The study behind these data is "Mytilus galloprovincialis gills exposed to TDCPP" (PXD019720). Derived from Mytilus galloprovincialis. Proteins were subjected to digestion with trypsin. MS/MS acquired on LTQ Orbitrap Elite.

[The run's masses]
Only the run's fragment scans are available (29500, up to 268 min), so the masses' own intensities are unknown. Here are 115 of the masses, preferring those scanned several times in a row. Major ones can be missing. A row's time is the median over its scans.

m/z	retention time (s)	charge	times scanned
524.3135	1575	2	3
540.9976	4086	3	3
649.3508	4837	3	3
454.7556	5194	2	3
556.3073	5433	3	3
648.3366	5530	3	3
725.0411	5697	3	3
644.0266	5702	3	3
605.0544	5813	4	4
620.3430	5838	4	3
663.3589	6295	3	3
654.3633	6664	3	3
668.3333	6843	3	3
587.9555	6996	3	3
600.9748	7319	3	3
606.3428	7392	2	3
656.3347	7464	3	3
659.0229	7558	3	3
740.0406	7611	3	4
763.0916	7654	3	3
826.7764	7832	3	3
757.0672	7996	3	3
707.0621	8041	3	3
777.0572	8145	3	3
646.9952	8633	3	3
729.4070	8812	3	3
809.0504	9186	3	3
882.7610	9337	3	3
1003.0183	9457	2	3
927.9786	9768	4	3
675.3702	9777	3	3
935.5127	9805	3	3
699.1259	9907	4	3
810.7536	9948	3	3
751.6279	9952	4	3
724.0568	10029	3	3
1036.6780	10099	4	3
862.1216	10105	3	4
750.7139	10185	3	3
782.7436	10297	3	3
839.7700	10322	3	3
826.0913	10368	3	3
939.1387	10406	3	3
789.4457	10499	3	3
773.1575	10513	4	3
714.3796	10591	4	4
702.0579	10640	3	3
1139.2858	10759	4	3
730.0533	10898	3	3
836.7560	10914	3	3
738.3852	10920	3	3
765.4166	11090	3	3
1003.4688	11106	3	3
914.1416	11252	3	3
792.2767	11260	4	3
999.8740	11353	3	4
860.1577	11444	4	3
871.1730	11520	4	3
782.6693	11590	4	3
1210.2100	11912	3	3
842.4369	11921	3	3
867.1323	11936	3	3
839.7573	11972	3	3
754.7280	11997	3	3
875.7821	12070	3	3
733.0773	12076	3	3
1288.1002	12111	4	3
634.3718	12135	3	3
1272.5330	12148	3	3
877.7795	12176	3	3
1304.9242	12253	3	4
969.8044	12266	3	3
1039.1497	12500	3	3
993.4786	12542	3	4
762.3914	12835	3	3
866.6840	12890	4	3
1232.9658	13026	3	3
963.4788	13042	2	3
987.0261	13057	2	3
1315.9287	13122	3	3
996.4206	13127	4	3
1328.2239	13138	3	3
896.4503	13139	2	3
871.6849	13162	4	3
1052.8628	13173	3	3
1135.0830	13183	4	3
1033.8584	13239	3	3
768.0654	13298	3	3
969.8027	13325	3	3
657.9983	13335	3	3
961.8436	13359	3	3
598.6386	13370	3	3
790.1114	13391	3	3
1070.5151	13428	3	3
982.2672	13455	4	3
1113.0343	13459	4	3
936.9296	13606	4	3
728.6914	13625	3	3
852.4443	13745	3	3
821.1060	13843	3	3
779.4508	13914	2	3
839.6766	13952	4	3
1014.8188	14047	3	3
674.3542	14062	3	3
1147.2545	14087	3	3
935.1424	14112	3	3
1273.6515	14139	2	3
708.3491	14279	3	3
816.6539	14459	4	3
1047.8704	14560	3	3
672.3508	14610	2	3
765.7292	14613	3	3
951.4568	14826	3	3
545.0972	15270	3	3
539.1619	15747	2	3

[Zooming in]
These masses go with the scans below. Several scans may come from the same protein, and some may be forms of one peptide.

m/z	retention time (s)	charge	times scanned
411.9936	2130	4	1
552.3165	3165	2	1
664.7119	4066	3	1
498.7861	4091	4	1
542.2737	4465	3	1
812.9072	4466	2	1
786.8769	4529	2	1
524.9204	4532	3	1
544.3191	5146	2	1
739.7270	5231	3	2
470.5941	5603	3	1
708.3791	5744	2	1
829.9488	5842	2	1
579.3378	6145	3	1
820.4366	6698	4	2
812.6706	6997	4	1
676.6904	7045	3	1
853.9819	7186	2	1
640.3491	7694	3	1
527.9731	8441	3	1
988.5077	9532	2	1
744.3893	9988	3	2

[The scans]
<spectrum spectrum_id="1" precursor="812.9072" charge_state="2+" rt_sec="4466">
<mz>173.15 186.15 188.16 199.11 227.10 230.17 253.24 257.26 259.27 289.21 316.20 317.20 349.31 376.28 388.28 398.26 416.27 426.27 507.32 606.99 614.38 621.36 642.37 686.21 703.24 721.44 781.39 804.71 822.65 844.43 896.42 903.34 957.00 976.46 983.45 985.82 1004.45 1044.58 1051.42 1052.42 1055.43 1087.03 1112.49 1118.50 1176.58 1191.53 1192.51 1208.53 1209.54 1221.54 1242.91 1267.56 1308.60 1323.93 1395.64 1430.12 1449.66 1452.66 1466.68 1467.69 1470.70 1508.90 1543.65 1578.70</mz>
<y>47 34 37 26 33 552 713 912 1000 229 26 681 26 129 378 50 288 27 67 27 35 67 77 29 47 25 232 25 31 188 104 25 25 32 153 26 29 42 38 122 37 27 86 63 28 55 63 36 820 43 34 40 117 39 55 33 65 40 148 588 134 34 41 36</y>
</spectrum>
Hits:
* [TMT6plex]-SVPESDC[Carbamidomethyl]NMK[TMT6plex]: confident
Protein: WSC domain-containing protein (AM593_09035, A0A3L5TS35)
Annotation: y1 (376.28), y2 (507.32), y3 (621.36), y4 (781.39), y5 (896.42), y6 (983.45), y7 (1112.49), y8 (1209.54), y9 (1308.60), b1 (317.20), b2 (416.27), b4 (642.37), b6 (844.43), b7 (1004.45), b8 (1118.50), y8-H2O (1191.53), y8-NH3 (1192.51), b2-H2O (398.26), a1 (289.21), a2 (388.28), a4 (614.38), a7 (976.46), int PE-CO (199.11), int PE (227.10), int PESDC[Carbamidomethyl]N (703.24), whole tag (230.17)

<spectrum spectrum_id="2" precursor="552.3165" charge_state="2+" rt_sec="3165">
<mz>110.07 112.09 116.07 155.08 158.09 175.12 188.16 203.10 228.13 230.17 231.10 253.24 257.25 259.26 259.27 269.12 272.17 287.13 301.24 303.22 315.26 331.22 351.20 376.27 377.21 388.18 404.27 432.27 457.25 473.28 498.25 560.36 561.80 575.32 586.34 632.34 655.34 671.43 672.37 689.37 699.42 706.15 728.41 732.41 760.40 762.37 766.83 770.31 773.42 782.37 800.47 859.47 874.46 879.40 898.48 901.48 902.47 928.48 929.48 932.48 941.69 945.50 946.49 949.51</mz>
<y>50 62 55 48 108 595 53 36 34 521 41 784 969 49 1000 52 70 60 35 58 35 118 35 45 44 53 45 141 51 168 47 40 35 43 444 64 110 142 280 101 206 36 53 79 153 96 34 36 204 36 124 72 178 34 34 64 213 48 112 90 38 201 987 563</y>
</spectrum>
Hits:
* [TMT6plex]-TTPGLTER: confident
Protein: Lysyl-tRNA synthetase, class II (MGAL_10B014535, A0A8B6DHK3)
Annotation: y1 (175.12), y5 (575.32), y6 (672.37), y7 (773.42), b1 (331.22), b2 (432.27), b4 (586.34), b5 (699.42), b6 (800.47), y1-NH3 (158.09), y2-NH3 (287.13), y3-NH3 (388.18), y6-NH3 (655.34), a1 (303.22), a2 (404.27), a5 (671.43), int PGLTE (498.25), imm. R-NH3 (112.09), whole tag (230.17)

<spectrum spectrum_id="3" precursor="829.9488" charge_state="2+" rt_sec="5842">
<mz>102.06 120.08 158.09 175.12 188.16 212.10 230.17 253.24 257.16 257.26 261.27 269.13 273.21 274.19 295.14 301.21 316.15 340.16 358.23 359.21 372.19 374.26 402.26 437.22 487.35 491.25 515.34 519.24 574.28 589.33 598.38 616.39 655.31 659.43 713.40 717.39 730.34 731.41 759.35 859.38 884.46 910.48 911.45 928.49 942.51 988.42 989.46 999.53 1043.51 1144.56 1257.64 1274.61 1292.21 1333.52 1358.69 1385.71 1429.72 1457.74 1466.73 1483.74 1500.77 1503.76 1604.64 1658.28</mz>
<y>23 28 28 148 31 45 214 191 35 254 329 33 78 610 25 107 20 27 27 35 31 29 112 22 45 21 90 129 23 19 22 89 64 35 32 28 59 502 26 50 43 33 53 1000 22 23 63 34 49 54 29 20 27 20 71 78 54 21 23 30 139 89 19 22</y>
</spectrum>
Hits:
* [TMT6plex]-ATLTDPNGATVDVR: confident
Protein: Uncharacterized protein (MGAL_10B009204, A0A8B6ENC1)
Annotation: y1 (175.12), y2 (274.19), y5 (589.33), y7 (717.39), y9 (928.49), y10 (1043.51), y11 (1144.56), y12 (1257.64), y13 (1358.69), b1 (301.21), b2 (402.26), b3 (515.34), b4 (616.39), b5 (731.41), b7 (942.51), b8 (999.53), b12 (1385.71), y1-NH3 (158.09), y2-NH3 (257.16), y3-NH3 (372.19), y9-H2O (910.48), y9-NH3 (911.45), b4-H2O (598.38), b5-H2O (713.40), a1 (273.21), a2 (374.26), a3 (487.35), int PN (212.10), int PNG (269.13), int TVD (316.15), int PNGA (340.16), whole tag (230.17)

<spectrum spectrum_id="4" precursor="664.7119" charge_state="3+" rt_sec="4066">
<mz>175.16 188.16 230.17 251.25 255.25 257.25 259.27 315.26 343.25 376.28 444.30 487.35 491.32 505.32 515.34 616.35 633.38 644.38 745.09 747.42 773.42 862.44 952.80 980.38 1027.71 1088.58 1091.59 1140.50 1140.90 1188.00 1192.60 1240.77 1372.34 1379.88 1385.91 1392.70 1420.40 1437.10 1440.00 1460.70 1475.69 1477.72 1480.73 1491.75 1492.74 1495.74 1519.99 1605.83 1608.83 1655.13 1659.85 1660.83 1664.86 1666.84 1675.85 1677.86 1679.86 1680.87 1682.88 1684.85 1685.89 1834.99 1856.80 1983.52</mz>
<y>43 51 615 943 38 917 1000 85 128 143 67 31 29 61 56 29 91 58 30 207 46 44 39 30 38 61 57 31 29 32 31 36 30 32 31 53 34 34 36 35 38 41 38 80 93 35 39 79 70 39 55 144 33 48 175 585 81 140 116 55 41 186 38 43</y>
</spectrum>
Hits:
* [TMT6plex]-LTAEEK[TMT6plex]DNQEK[TMT6plex]: probable
Protein: Elongation factor 2 (MGAL_10B026869, A0A8B6EYD8)
Annotation: y1 (376.28), y2 (505.32), y3 (633.38), y4 (747.42), y5 (862.44), b1 (343.25), b2 (444.30), b3 (515.34), b4 (644.38), b5 (773.42), y3-NH3 (616.35), a1 (315.26), a3 (487.35), whole tag (230.17)

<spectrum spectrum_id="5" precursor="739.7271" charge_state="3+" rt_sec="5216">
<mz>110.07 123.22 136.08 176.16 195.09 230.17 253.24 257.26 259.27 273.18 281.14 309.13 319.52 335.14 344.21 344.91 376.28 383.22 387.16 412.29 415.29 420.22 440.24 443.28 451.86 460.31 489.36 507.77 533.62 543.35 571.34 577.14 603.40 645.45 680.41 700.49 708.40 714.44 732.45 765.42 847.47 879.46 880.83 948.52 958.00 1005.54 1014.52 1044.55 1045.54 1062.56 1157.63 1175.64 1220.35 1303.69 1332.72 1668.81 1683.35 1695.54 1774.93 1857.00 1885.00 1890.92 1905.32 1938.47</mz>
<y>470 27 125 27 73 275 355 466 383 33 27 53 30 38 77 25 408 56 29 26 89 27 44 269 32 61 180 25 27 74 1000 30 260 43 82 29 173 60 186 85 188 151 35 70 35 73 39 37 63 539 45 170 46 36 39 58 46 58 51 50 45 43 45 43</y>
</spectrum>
Hits:
* [TMT6plex]-NVQHGNYLGGTDENLK[TMT6plex]: confident
Protein: Fascin (MGAL_10B027908, A0A8B6FU64)
Annotation: y1 (376.28), y2 (489.36), y3 (603.40), y4 (732.45), y5 (847.47), y6 (948.52), y7 (1005.54), y8 (1062.56), y9 (1175.64), b1 (344.21), b2 (443.28), b3 (571.34), b4 (708.40), b5 (765.42), b5^2 (383.22), b6 (879.46), b6^2 (440.24), y4-H2O (714.44), y8-H2O (1044.55), y8-NH3 (1045.54), y9-H2O (1157.63), a2 (415.29), a3 (543.35), a4 (680.41), int HG (195.09), int HGN (309.13), int GNY (335.14), imm. H (110.07), imm. Y (136.08), whole tag (230.17)

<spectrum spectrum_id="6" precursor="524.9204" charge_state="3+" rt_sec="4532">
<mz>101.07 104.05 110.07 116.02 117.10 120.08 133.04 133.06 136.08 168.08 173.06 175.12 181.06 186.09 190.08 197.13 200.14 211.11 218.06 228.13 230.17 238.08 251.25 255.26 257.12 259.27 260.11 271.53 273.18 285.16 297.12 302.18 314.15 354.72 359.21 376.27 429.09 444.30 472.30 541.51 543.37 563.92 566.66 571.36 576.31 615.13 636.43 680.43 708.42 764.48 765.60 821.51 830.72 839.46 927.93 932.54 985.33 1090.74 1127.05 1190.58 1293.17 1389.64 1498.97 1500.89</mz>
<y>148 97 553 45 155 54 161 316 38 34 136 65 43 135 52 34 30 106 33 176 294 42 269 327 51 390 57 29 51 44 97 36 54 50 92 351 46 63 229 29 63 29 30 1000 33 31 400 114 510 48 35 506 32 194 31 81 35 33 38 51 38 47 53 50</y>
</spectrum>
Hits:
* [TMT6plex]-EIVHMQAGQC[Carbamidomethyl]GN: confident
Protein: a variant or close relative of Tubulin beta chain (MGAL_10B065237, A0A8B6EYF6)
Annotation: y1 (133.06), y2 (190.08), b1 (359.21), b2 (472.30), b3 (571.36), b4 (708.42), b4^2 (354.72), b5 (839.46), y2-NH3 (173.06), a2 (444.30), a3 (543.37), a4 (680.43), int QAG (257.12), imm. Q (101.07), imm. M (104.05), imm. H (110.07), imm. C(cam) (133.04), whole tag (230.17)

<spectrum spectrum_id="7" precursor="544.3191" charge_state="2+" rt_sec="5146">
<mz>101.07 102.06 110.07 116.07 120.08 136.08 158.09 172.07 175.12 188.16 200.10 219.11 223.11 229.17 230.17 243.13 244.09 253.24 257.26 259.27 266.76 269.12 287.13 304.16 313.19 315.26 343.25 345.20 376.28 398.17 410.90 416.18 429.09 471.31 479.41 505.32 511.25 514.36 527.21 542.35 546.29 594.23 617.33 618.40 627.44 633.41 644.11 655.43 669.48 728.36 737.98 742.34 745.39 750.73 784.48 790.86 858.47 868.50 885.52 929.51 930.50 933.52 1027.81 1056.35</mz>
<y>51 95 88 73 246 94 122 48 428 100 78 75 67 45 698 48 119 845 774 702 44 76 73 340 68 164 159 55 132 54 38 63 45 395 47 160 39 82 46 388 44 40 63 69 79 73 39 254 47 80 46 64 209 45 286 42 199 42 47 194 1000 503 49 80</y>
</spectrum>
Hits:
* [TMT6plex]-IQALEER: confident
Protein: Dynein regulatry complex protein 1 (MGAL_10B004609, A0A8B6DGU4)
Annotation: y1 (175.12), y2 (304.16), y4 (546.29), y5 (617.33), y6 (745.39), b1 (343.25), b2 (471.31), b3 (542.35), b4 (655.43), b5 (784.48), y1-NH3 (158.09), y2-NH3 (287.13), y3-NH3 (416.18), y6-NH3 (728.36), a1 (315.26), a3 (514.36), a4 (627.44), int QAL (313.19), imm. Q (101.07), imm. E (102.06), whole tag (230.17)

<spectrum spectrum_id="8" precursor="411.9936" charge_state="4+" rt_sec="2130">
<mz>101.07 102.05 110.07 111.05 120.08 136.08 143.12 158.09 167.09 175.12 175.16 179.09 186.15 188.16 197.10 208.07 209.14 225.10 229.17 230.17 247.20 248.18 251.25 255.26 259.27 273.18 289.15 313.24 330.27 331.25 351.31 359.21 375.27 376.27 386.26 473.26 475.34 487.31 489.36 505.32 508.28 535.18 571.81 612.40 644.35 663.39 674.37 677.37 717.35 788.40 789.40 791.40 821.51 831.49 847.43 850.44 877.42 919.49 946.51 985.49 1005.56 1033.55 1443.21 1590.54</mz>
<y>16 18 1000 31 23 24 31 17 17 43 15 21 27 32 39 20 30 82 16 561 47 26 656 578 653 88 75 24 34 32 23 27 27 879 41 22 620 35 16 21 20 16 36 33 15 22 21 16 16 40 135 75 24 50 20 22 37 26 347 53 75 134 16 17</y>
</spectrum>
Hits:
* [TMT6plex]-EK[TMT6plex]DDSHVK[TMT6plex]: probable
Protein: Dynein regulatry complex protein 1 (MGAL_10B004609, A0A8B6DGU4)
Annotation: y1 (376.27), y2 (475.34), y3 (612.40), b1 (359.21), b3 (831.49), b4 (946.51), b5 (1033.55), b5-H2O^2 (508.28), a5 (1005.56), int SH-CO (197.10), int SH (225.10), imm. E (102.05), imm. H (110.07), whole tag (230.17)

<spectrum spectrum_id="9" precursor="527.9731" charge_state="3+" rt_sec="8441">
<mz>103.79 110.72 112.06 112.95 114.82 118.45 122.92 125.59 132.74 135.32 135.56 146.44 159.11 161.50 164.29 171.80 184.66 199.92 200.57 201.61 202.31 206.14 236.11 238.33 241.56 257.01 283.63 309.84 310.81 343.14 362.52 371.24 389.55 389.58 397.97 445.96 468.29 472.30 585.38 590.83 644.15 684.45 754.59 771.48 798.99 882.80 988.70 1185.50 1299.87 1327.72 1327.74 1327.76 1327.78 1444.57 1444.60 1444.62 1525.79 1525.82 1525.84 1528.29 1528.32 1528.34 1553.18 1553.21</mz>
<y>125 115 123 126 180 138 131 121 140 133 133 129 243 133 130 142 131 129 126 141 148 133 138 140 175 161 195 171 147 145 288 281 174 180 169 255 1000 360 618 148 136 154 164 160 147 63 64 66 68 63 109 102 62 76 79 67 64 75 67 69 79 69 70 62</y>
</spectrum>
Hits:
* [TMT6plex]-LEIVSVEDPPVR: confident
Protein: Electron transfer flavoprotein subunit beta (MGAL_10B014513, A0A8B6FWX7)
Annotation: y3 (371.24), y4 (468.29), b2 (472.30), b3 (585.38), b4 (684.45), b5 (771.48)

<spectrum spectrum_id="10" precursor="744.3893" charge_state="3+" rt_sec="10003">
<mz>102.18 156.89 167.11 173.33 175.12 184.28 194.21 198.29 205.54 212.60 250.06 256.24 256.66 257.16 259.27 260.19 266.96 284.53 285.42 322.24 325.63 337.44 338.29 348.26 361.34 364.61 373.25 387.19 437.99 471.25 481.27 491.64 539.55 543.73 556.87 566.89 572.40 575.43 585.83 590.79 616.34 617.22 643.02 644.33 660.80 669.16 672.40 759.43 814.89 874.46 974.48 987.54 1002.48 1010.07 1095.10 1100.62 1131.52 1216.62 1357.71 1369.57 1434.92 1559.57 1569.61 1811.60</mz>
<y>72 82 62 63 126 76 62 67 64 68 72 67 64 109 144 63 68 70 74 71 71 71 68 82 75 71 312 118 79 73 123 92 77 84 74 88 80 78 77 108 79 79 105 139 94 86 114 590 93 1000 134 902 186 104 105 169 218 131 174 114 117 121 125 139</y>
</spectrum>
Hits:
* [TMT6plex]-GH[Carbamidomethyl]YTEGAELIDSALDVVR: likely
Protein: a variant or close relative of Tubulin beta chain (MGAL_10B065237, A0A8B6EYF6), if the peptide is right
Annotation: y1 (175.12), y3 (373.25), y6 (672.40), y7 (759.43), y8 (874.46), y9 (987.54), y10 (1100.62), b2 (481.27), b3 (644.33), b7 (1002.48), b8 (1131.52), b10 (1357.71), y2-NH3 (257.16), y4-NH3 (471.25), a3 (616.34), a7 (974.48), int IDSA (387.19)

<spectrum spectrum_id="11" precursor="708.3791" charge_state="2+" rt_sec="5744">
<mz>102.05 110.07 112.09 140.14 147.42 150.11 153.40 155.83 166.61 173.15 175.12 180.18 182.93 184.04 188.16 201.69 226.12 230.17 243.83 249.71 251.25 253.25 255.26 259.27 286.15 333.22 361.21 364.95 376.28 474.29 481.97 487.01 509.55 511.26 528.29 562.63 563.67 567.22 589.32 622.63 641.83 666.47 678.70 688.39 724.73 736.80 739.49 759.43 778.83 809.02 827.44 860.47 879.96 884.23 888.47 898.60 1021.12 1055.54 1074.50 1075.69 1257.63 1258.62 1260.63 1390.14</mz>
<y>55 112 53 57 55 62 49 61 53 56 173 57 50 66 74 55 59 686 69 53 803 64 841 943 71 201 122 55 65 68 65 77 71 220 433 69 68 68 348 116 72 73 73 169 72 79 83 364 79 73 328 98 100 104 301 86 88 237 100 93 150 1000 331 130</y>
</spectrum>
Hits:
* [TMT6plex]-MIDVAEPQQR: confident
Protein: Pumilio RNA-binding family (MGAL_10B090163, A0A8B6G0P4)
Annotation: y1 (175.12), y4 (528.29), y7 (827.44), y9 (1055.54), b1 (361.21), b2 (474.29), b3 (589.32), b4 (688.39), b5 (759.43), b6 (888.47), y2-NH3 (286.15), y4-NH3 (511.26), a1 (333.22), imm. E (102.05), imm. R-NH3 (112.09), whole tag (230.17)

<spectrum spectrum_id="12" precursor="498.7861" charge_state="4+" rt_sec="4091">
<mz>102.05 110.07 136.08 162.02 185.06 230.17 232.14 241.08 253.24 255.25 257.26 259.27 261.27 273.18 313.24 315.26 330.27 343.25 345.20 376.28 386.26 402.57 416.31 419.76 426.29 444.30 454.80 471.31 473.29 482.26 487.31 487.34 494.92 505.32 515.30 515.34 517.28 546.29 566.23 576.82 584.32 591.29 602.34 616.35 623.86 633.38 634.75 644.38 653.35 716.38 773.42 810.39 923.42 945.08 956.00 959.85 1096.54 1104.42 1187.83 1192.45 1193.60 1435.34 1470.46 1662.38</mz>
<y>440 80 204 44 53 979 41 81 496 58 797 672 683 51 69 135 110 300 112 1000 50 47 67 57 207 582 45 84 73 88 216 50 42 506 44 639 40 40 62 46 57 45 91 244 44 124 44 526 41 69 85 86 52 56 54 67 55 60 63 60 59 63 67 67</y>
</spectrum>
Same neutral mass as scan 4, in a different charge state and at about the same time. Recurring here: scan 4's b1, b2, b3, b4, b5, y1, y2 and y3.
Hits:
* [TMT6plex]-LTAEEK[TMT6plex]DNQEK[TMT6plex]: confident
Protein: Elongation factor 2 (MGAL_10B026869, A0A8B6EYD8)
Annotation: y1 (376.28), y2 (505.32), y3 (633.38), b1 (343.25), b2 (444.30), b3 (515.34), b4 (644.38), b5 (773.42), y2-H2O (487.31), y3-NH3 (616.35), b2-H2O (426.29), a1 (315.26), a2 (416.31), a3 (487.34), int K[TMT6plex]D (473.29), int EK[TMT6plex]D-H2O (584.32), int EK[TMT6plex]D (602.34), int EK[TMT6plex]DN (716.38), imm. E (102.05), whole tag (230.17)

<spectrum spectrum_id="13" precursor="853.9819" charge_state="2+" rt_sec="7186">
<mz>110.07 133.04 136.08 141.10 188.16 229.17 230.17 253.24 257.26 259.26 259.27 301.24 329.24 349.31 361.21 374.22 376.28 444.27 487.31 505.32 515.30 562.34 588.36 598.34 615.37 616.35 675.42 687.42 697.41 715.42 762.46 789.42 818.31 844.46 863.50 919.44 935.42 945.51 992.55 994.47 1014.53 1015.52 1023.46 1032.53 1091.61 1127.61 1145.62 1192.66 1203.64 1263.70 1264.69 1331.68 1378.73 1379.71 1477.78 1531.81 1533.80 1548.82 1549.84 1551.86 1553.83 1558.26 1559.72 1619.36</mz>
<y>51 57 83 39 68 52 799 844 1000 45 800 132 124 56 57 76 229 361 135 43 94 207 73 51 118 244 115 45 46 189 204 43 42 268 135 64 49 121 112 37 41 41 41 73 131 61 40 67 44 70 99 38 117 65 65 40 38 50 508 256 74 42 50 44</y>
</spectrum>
Hits:
* [TMT6plex]-VDATVETSLGEK[TMT6plex]: confident
Protein: Protein disulfide-isomerase (MGAL_10B011470, A0A8B6EJ02)
Annotation: y1 (376.28), y2 (505.32), y3 (562.34), y4 (675.42), y5 (762.46), y6 (863.50), y7 (992.55), y8 (1091.61), y9 (1192.66), y10 (1263.70), y11 (1378.73), b1 (329.24), b2 (444.27), b3 (515.30), b4 (616.35), b5 (715.42), b6 (844.46), b7 (945.51), b8 (1032.53), b9 (1145.62), b11 (1331.68), b4-H2O (598.34), b5-H2O (697.41), b8-H2O (1014.53), b9-H2O (1127.61), a1 (301.24), a3 (487.31), a4 (588.36), whole tag (230.17)

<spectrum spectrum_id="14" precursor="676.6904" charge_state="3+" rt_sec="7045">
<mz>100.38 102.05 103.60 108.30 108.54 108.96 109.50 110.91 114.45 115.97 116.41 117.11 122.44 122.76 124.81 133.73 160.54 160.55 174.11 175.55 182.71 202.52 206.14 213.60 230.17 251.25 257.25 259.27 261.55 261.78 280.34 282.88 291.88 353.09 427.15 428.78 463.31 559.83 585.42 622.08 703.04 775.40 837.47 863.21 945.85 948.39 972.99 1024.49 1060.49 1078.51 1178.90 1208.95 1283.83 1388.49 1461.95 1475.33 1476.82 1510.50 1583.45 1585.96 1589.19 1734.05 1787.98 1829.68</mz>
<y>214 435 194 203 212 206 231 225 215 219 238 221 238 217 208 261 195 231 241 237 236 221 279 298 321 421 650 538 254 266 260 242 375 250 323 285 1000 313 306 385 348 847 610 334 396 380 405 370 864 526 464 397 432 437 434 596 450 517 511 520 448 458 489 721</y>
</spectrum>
Hits:
* [TMT6plex]-ETVSEESSLTC[Carbamidomethyl]LSK[TMT6plex]: probable
Protein: Elongation factor 2 (MGAL_10B026869, A0A8B6EYD8)
Annotation: y2 (463.31), y5 (837.47), b5 (775.40), b8 (1078.51), b8-H2O (1060.49), imm. E (102.05), whole tag (230.17)

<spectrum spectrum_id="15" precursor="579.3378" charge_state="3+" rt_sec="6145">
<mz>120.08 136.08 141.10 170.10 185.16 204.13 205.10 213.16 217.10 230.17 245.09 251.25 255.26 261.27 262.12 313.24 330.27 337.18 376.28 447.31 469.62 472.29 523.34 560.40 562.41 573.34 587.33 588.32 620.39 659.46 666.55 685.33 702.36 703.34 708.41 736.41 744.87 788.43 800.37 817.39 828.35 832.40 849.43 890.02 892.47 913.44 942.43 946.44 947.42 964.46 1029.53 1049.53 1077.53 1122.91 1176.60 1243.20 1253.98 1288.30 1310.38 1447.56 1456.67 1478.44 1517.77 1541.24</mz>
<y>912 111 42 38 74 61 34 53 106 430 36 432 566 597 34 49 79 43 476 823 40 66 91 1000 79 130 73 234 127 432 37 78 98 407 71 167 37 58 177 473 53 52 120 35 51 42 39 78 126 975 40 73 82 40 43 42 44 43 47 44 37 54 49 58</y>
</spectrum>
Hits:
* FNDK[TMT6plex]DDIVIAK[TMT6plex]: confident
Protein: Protein disulfide-isomerase (MGAL_10B011470, A0A8B6EJ02)
Annotation: y1 (376.28), y2 (447.31), y3 (560.40), y4 (659.46), b2 (262.12), b5 (849.43), b6 (964.46), b7 (1077.53), b8 (1176.60), b2-NH3 (245.09), b5-NH3 (832.40), b6-H2O (946.44), b6-NH3 (947.42), int IV-CO (185.16), int IV (213.16), int NDK[TMT6plex] (587.33), int DK[TMT6plex]D (588.32), int NDK[TMT6plex]D (702.36), int DK[TMT6plex]DD (703.34), imm. F (120.08), whole tag (230.17)

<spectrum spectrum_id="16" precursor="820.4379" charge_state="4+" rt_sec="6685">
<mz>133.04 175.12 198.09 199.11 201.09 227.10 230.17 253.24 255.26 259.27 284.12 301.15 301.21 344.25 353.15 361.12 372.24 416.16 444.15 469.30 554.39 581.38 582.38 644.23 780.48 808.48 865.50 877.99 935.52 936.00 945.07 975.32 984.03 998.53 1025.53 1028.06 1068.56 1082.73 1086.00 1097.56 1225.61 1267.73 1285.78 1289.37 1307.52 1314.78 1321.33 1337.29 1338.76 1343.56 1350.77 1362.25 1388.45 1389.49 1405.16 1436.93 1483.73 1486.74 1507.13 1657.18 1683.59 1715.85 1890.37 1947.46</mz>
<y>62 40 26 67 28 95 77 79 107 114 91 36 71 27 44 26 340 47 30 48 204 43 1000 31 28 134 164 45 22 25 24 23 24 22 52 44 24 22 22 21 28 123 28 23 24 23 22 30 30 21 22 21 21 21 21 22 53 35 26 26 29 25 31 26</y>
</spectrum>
Hits:
* [TMT6plex]-AAPLPEGC[Carbamidomethyl]AEAIDNGDIAPRQEIK[TMT6plex]ER: probable
Protein: Elongation factor 2 (MGAL_10B026869, A0A8B6EYD8)
Annotation: y1 (175.12), y13^2 (877.99), b1 (301.21), b2 (372.24), b3 (469.30), b4 (582.38), b6 (808.48), b7 (865.50), b8 (1025.53), b10 (1225.61), y8-NH3 (1267.73), y9-NH3 (1338.76), a2 (344.25), a4 (554.39), a6 (780.48), int PE-CO (199.11), int AE (201.09), int PE (227.10), int PEG (284.12), int C[Carbamidomethyl]AE (361.12), int PEGC[Carbamidomethyl] (444.15), int PEGC[Carbamidomethyl]AE (644.23), imm. C(cam) (133.04), whole tag (230.17)

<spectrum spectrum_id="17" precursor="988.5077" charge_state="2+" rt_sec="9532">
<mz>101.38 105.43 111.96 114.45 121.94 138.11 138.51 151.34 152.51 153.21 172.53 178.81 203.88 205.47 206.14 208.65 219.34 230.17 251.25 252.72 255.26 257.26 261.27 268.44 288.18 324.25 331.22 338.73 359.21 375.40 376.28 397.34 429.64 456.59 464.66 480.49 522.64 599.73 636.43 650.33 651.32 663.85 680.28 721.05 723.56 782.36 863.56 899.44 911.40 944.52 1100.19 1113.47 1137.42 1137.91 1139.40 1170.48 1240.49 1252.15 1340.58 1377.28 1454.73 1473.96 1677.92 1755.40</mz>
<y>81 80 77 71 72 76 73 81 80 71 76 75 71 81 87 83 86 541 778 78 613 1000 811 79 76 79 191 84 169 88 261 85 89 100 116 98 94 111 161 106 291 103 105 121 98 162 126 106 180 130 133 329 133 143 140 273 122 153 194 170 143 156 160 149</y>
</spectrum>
Hits:
* [TMT6plex]-EYEMESDGVALFK[TMT6plex]: confident
Protein: Protein disulfide-isomerase (MGAL_10B011470, A0A8B6EJ02)
Annotation: y1 (376.28), y3 (636.43), y6 (863.56), y11 (1454.73), b1 (359.21), b3 (651.32), b4 (782.36), b5 (911.40), b7 (1113.47), b8 (1170.48), b10 (1340.58), a1 (331.22), whole tag (230.17)

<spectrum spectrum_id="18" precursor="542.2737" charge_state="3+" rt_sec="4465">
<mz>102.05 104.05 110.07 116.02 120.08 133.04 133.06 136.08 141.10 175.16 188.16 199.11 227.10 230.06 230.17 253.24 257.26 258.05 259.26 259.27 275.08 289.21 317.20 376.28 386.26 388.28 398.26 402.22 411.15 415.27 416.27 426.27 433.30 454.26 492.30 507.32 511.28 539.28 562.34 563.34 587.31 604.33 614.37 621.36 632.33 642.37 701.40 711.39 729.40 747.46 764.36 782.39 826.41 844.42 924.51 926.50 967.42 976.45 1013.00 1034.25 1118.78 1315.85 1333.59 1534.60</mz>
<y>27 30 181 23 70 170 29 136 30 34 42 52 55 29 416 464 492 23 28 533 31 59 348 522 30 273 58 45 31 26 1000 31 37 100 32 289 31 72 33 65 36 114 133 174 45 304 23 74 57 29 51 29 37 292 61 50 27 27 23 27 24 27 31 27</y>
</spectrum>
Same neutral mass as scan 1, in a different charge state and at about the same time. Recurring here: scan 1's b1, b2, b4, b6, y1, y2 and y3.
Hits:
* [TMT6plex]-SVPESDC[Carbamidomethyl]NMK[TMT6plex]: confident
Protein: WSC domain-containing protein (AM593_09035, A0A3L5TS35)
Annotation: y1 (376.28), y2 (507.32), y3 (621.36), b1 (317.20), b2 (416.27), b4 (642.37), b5 (729.40), b6 (844.42), y3-NH3 (604.33), y4-NH3 (764.36), b2-H2O (398.26), b5-H2O (711.39), b6-H2O (826.41), a1 (289.21), a2 (388.28), a4 (614.37), a5 (701.40), int PE-CO (199.11), int PE (227.10), int C[Carbamidomethyl]N (275.08), imm. E (102.05), imm. M (104.05), imm. C(cam) (133.04), whole tag (230.17)

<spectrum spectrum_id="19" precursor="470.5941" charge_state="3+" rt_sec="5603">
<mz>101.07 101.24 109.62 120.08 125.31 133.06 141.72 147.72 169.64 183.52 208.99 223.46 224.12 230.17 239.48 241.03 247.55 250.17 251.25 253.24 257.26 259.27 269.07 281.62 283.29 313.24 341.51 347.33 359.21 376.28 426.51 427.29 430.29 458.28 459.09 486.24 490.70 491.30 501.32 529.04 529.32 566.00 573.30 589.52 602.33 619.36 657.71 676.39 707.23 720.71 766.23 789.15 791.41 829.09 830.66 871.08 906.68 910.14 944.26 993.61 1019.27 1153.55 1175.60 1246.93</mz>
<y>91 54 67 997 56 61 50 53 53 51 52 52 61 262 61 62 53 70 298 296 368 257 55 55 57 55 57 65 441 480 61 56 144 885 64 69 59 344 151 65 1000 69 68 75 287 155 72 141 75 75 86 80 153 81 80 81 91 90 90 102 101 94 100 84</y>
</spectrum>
Hits:
* [TMT6plex]-EVAFDQDK[TMT6plex]: confident
Protein: Protein disulfide-isomerase (MGAL_10B011470, A0A8B6EJ02)
Annotation: y1 (376.28), y2 (491.30), y3 (619.36), b1 (359.21), b2 (458.28), b3 (529.32), b4 (676.39), b5 (791.41), y3-NH3 (602.33), a2 (430.29), a3 (501.32), imm. Q (101.07), imm. F (120.08), whole tag (230.17)

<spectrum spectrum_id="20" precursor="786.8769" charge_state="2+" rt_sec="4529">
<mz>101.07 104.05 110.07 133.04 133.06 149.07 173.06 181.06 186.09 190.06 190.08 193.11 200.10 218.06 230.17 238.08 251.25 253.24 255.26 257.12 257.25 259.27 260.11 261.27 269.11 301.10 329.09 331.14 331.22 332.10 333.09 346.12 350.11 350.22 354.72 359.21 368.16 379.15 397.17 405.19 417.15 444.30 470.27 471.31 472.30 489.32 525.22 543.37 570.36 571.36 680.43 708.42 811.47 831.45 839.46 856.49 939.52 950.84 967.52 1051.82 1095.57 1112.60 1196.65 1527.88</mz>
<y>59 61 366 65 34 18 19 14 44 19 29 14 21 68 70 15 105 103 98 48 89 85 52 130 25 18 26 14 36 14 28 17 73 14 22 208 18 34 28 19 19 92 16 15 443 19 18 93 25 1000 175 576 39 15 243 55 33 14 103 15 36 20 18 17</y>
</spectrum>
The same neutral mass as scan 6, at another charge and at about the same time. Shared peaks include that scan's b1, b2, b3, b4, b5, y1 and y2.
Hits:
* [TMT6plex]-EIVHMQAGQC[Carbamidomethyl]GN: confident
Protein: a variant or close relative of Tubulin beta chain (MGAL_10B065237, A0A8B6EYF6)
Annotation: y1 (133.06), y2 (190.08), y3 (350.11), b1 (359.21), b2 (472.30), b3 (571.36), b4 (708.42), b5 (839.46), b6 (967.52), b8 (1095.57), y2-NH3 (173.06), y3-H2O (332.10), y3-NH3 (333.09), a1 (331.22), a2 (444.30), a3 (543.37), a4 (680.43), a5 (811.47), a6 (939.52), int GQ (186.09), int C[Carbamidomethyl]G-CO (190.06), int QA (200.10), int C[Carbamidomethyl]G (218.06), int QAG (257.12), int MQ (260.11), int HM (269.11), int MQA (331.14), int GQC[Carbamidomethyl] (346.12), int IVH (350.22), int HMQ (397.17), int AGQC[Carbamidomethyl] (417.15), imm. Q (101.07), imm. M (104.05), imm. H (110.07), imm. C(cam) (133.04), whole tag (230.17)

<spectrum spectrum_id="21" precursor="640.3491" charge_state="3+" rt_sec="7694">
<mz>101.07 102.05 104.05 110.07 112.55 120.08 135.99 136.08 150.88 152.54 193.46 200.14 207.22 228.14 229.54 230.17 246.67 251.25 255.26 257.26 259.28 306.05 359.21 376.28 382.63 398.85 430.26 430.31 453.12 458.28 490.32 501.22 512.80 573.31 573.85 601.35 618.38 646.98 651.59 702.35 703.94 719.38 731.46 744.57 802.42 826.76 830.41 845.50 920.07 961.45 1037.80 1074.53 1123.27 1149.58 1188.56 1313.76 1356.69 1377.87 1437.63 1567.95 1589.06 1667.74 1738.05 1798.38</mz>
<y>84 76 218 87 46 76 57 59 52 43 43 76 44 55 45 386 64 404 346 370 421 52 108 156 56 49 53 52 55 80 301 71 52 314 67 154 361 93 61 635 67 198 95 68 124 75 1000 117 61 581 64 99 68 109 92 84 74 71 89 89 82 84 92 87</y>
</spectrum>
Hits:
* [TMT6plex]-EVDEQMLNIQNK[TMT6plex]: confident
Protein: a variant or close relative of Tubulin beta chain (MGAL_10B065237, A0A8B6EYF6)
Annotation: y1 (376.28), y2 (490.32), y3 (618.38), y4 (731.46), y5 (845.50), b1 (359.21), b2 (458.28), b3 (573.31), b4 (702.35), b5 (830.41), b6 (961.45), b7 (1074.53), y3-NH3 (601.35), a5 (802.42), int LN-CO (200.14), int LN (228.14), imm. Q (101.07), imm. E (102.05), imm. M (104.05), whole tag (230.17)

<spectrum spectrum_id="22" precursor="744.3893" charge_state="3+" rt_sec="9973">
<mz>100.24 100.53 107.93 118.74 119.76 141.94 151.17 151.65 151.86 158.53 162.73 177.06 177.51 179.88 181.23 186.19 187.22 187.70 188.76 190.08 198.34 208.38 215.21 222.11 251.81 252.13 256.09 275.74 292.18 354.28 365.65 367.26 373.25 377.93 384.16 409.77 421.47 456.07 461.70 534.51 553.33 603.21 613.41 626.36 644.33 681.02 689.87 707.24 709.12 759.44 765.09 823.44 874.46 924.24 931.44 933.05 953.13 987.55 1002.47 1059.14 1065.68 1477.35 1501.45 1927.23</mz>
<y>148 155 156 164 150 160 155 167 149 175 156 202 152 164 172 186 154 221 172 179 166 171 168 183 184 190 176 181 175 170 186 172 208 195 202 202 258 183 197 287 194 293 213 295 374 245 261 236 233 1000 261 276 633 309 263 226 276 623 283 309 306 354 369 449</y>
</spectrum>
Hits:
* [TMT6plex]-GH[Carbamidomethyl]YTEGAELIDSALDVVR: possible
Protein: a variant or close relative of Tubulin beta chain (MGAL_10B065237, A0A8B6EYF6), if the peptide is right
Annotation: y3 (373.25), y7 (759.44), y8 (874.46), y9 (987.55), b3 (644.33), b6 (931.44), b7 (1002.47)

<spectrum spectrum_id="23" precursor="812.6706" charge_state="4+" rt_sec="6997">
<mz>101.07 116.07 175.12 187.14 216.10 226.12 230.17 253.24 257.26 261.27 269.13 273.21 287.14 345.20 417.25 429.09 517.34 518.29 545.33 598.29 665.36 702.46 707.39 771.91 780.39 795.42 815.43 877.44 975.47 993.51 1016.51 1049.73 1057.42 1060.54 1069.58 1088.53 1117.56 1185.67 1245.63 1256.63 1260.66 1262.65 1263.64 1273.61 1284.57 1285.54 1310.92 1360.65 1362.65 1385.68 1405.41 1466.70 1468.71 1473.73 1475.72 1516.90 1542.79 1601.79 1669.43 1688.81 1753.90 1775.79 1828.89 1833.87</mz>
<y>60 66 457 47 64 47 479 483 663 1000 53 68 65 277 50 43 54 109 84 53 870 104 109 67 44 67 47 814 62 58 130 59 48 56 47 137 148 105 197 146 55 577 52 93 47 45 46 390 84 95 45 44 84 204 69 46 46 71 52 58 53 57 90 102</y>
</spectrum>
Hits:
* [TMT6plex]-DK[TMT6plex]PQGSNIDESQLDGATRPDFTLER: confident
Protein: Uncharacterized protein (MGAL_10B009204, A0A8B6ENC1)
Annotation: y1 (175.12), y3 (417.25), y4 (518.29), y5 (665.36), y6 (780.39), y7 (877.44), y11 (1262.65), y17^2 (975.47), y23^2 (1273.61), b1 (345.20), b2 (702.46), b7 (1185.67), b9^2 (707.39), b10^2 (771.91), b11^2 (815.43), b14^2 (993.51), y2-NH3 (287.14), y8-NH3 (1016.51), y9-NH3 (1117.56), y11-NH3 (1245.63), y12-NH3 (1360.65), y13-NH3 (1473.73), y14-NH3 (1601.79), y15-NH3 (1688.81), int SQ (216.10), int PQ (226.12), imm. Q (101.07), whole tag (230.17)

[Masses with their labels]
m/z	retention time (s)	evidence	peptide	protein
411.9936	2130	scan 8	[TMT6plex]-EK[TMT6plex]DDSHVK[TMT6plex]	Dynein regulatry complex protein 1 (A0A8B6DGU4)
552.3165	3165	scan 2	[TMT6plex]-TTPGLTER	Lysyl-tRNA synthetase, class II (A0A8B6DHK3)
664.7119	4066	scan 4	[TMT6plex]-LTAEEK[TMT6plex]DNQEK[TMT6plex]	Elongation factor 2 (A0A8B6EYD8)
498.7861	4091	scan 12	[TMT6plex]-LTAEEK[TMT6plex]DNQEK[TMT6plex]	Elongation factor 2 (A0A8B6EYD8)
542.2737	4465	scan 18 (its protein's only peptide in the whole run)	[TMT6plex]-SVPESDC[Carbamidomethyl]NMK[TMT6plex]	WSC domain-containing protein (A0A3L5TS35) (rests on one peptide)
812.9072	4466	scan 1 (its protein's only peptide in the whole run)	[TMT6plex]-SVPESDC[Carbamidomethyl]NMK[TMT6plex]	WSC domain-containing protein (A0A3L5TS35) (rests on one peptide)
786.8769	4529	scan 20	[TMT6plex]-EIVHMQAGQC[Carbamidomethyl]GN	a variant or close relative of Tubulin beta chain (A0A8B6EYF6)
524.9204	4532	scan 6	[TMT6plex]-EIVHMQAGQC[Carbamidomethyl]GN	a variant or close relative of Tubulin beta chain (A0A8B6EYF6)
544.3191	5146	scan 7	[TMT6plex]-IQALEER	Dynein regulatry complex protein 1 (A0A8B6DGU4)
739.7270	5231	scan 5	[TMT6plex]-NVQHGNYLGGTDENLK[TMT6plex]	Fascin (A0A8B6FU64)
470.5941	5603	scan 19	[TMT6plex]-EVAFDQDK[TMT6plex]	Protein disulfide-isomerase (A0A8B6EJ02)
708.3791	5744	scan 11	[TMT6plex]-MIDVAEPQQR	Pumilio RNA-binding family (A0A8B6G0P4)
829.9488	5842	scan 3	[TMT6plex]-ATLTDPNGATVDVR	Uncharacterized protein (A0A8B6ENC1)
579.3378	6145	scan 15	FNDK[TMT6plex]DDIVIAK[TMT6plex]	Protein disulfide-isomerase (A0A8B6EJ02)
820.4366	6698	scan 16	[TMT6plex]-AAPLPEGC[Carbamidomethyl]AEAIDNGDIAPRQEIK[TMT6plex]ER	Elongation factor 2 (A0A8B6EYD8)
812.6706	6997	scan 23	[TMT6plex]-DK[TMT6plex]PQGSNIDESQLDGATRPDFTLER	Uncharacterized protein (A0A8B6ENC1)
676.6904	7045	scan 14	[TMT6plex]-ETVSEESSLTC[Carbamidomethyl]LSK[TMT6plex]	Elongation factor 2 (A0A8B6EYD8)
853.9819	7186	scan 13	[TMT6plex]-VDATVETSLGEK[TMT6plex]	Protein disulfide-isomerase (A0A8B6EJ02)
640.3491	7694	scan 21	[TMT6plex]-EVDEQMLNIQNK[TMT6plex]	a variant or close relative of Tubulin beta chain (A0A8B6EYF6)
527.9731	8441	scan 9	[TMT6plex]-LEIVSVEDPPVR	Electron transfer flavoprotein subunit beta (A0A8B6FWX7)
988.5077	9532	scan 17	[TMT6plex]-EYEMESDGVALFK[TMT6plex]	Protein disulfide-isomerase (A0A8B6EJ02)
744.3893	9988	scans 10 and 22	[TMT6plex]-GH[Carbamidomethyl]YTEGAELIDSALDVVR (uncertain)	a variant or close relative of Tubulin beta chain (A0A8B6EYF6), if the peptide is right

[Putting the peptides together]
- Scans 3 and 23: 2 peptides of Uncharacterized protein (MGAL_10B009204, A0A8B6ENC1). These scans cover residues 417-430 and 473-497 of its 691 residues.
- Scans 4, 12, 14 and 16: 3 peptides of Elongation factor 2 (MGAL_10B026869, A0A8B6EYD8). These scans cover residues 307-317, 565-578 and 590-615 of its 842 residues.
- Scans 6, 20 and 21: 2 peptides of Tubulin beta chain (MGAL_10B065237, A0A8B6EYF6) or of its close relatives. Scans 10 and 22 may belong here too.
- Scans 7 and 8: 2 peptides of Dynein regulatry complex protein 1 (MGAL_10B004609, A0A8B6DGU4). These scans cover residues 171-178 and 639-645 of its 735 residues.
- Scans 13, 15, 17 and 19: 4 peptides of Protein disulfide-isomerase (MGAL_10B011470, A0A8B6EJ02). These scans cover residues 81-92, 191-203, 375-382 and 410-420 of its 497 residues.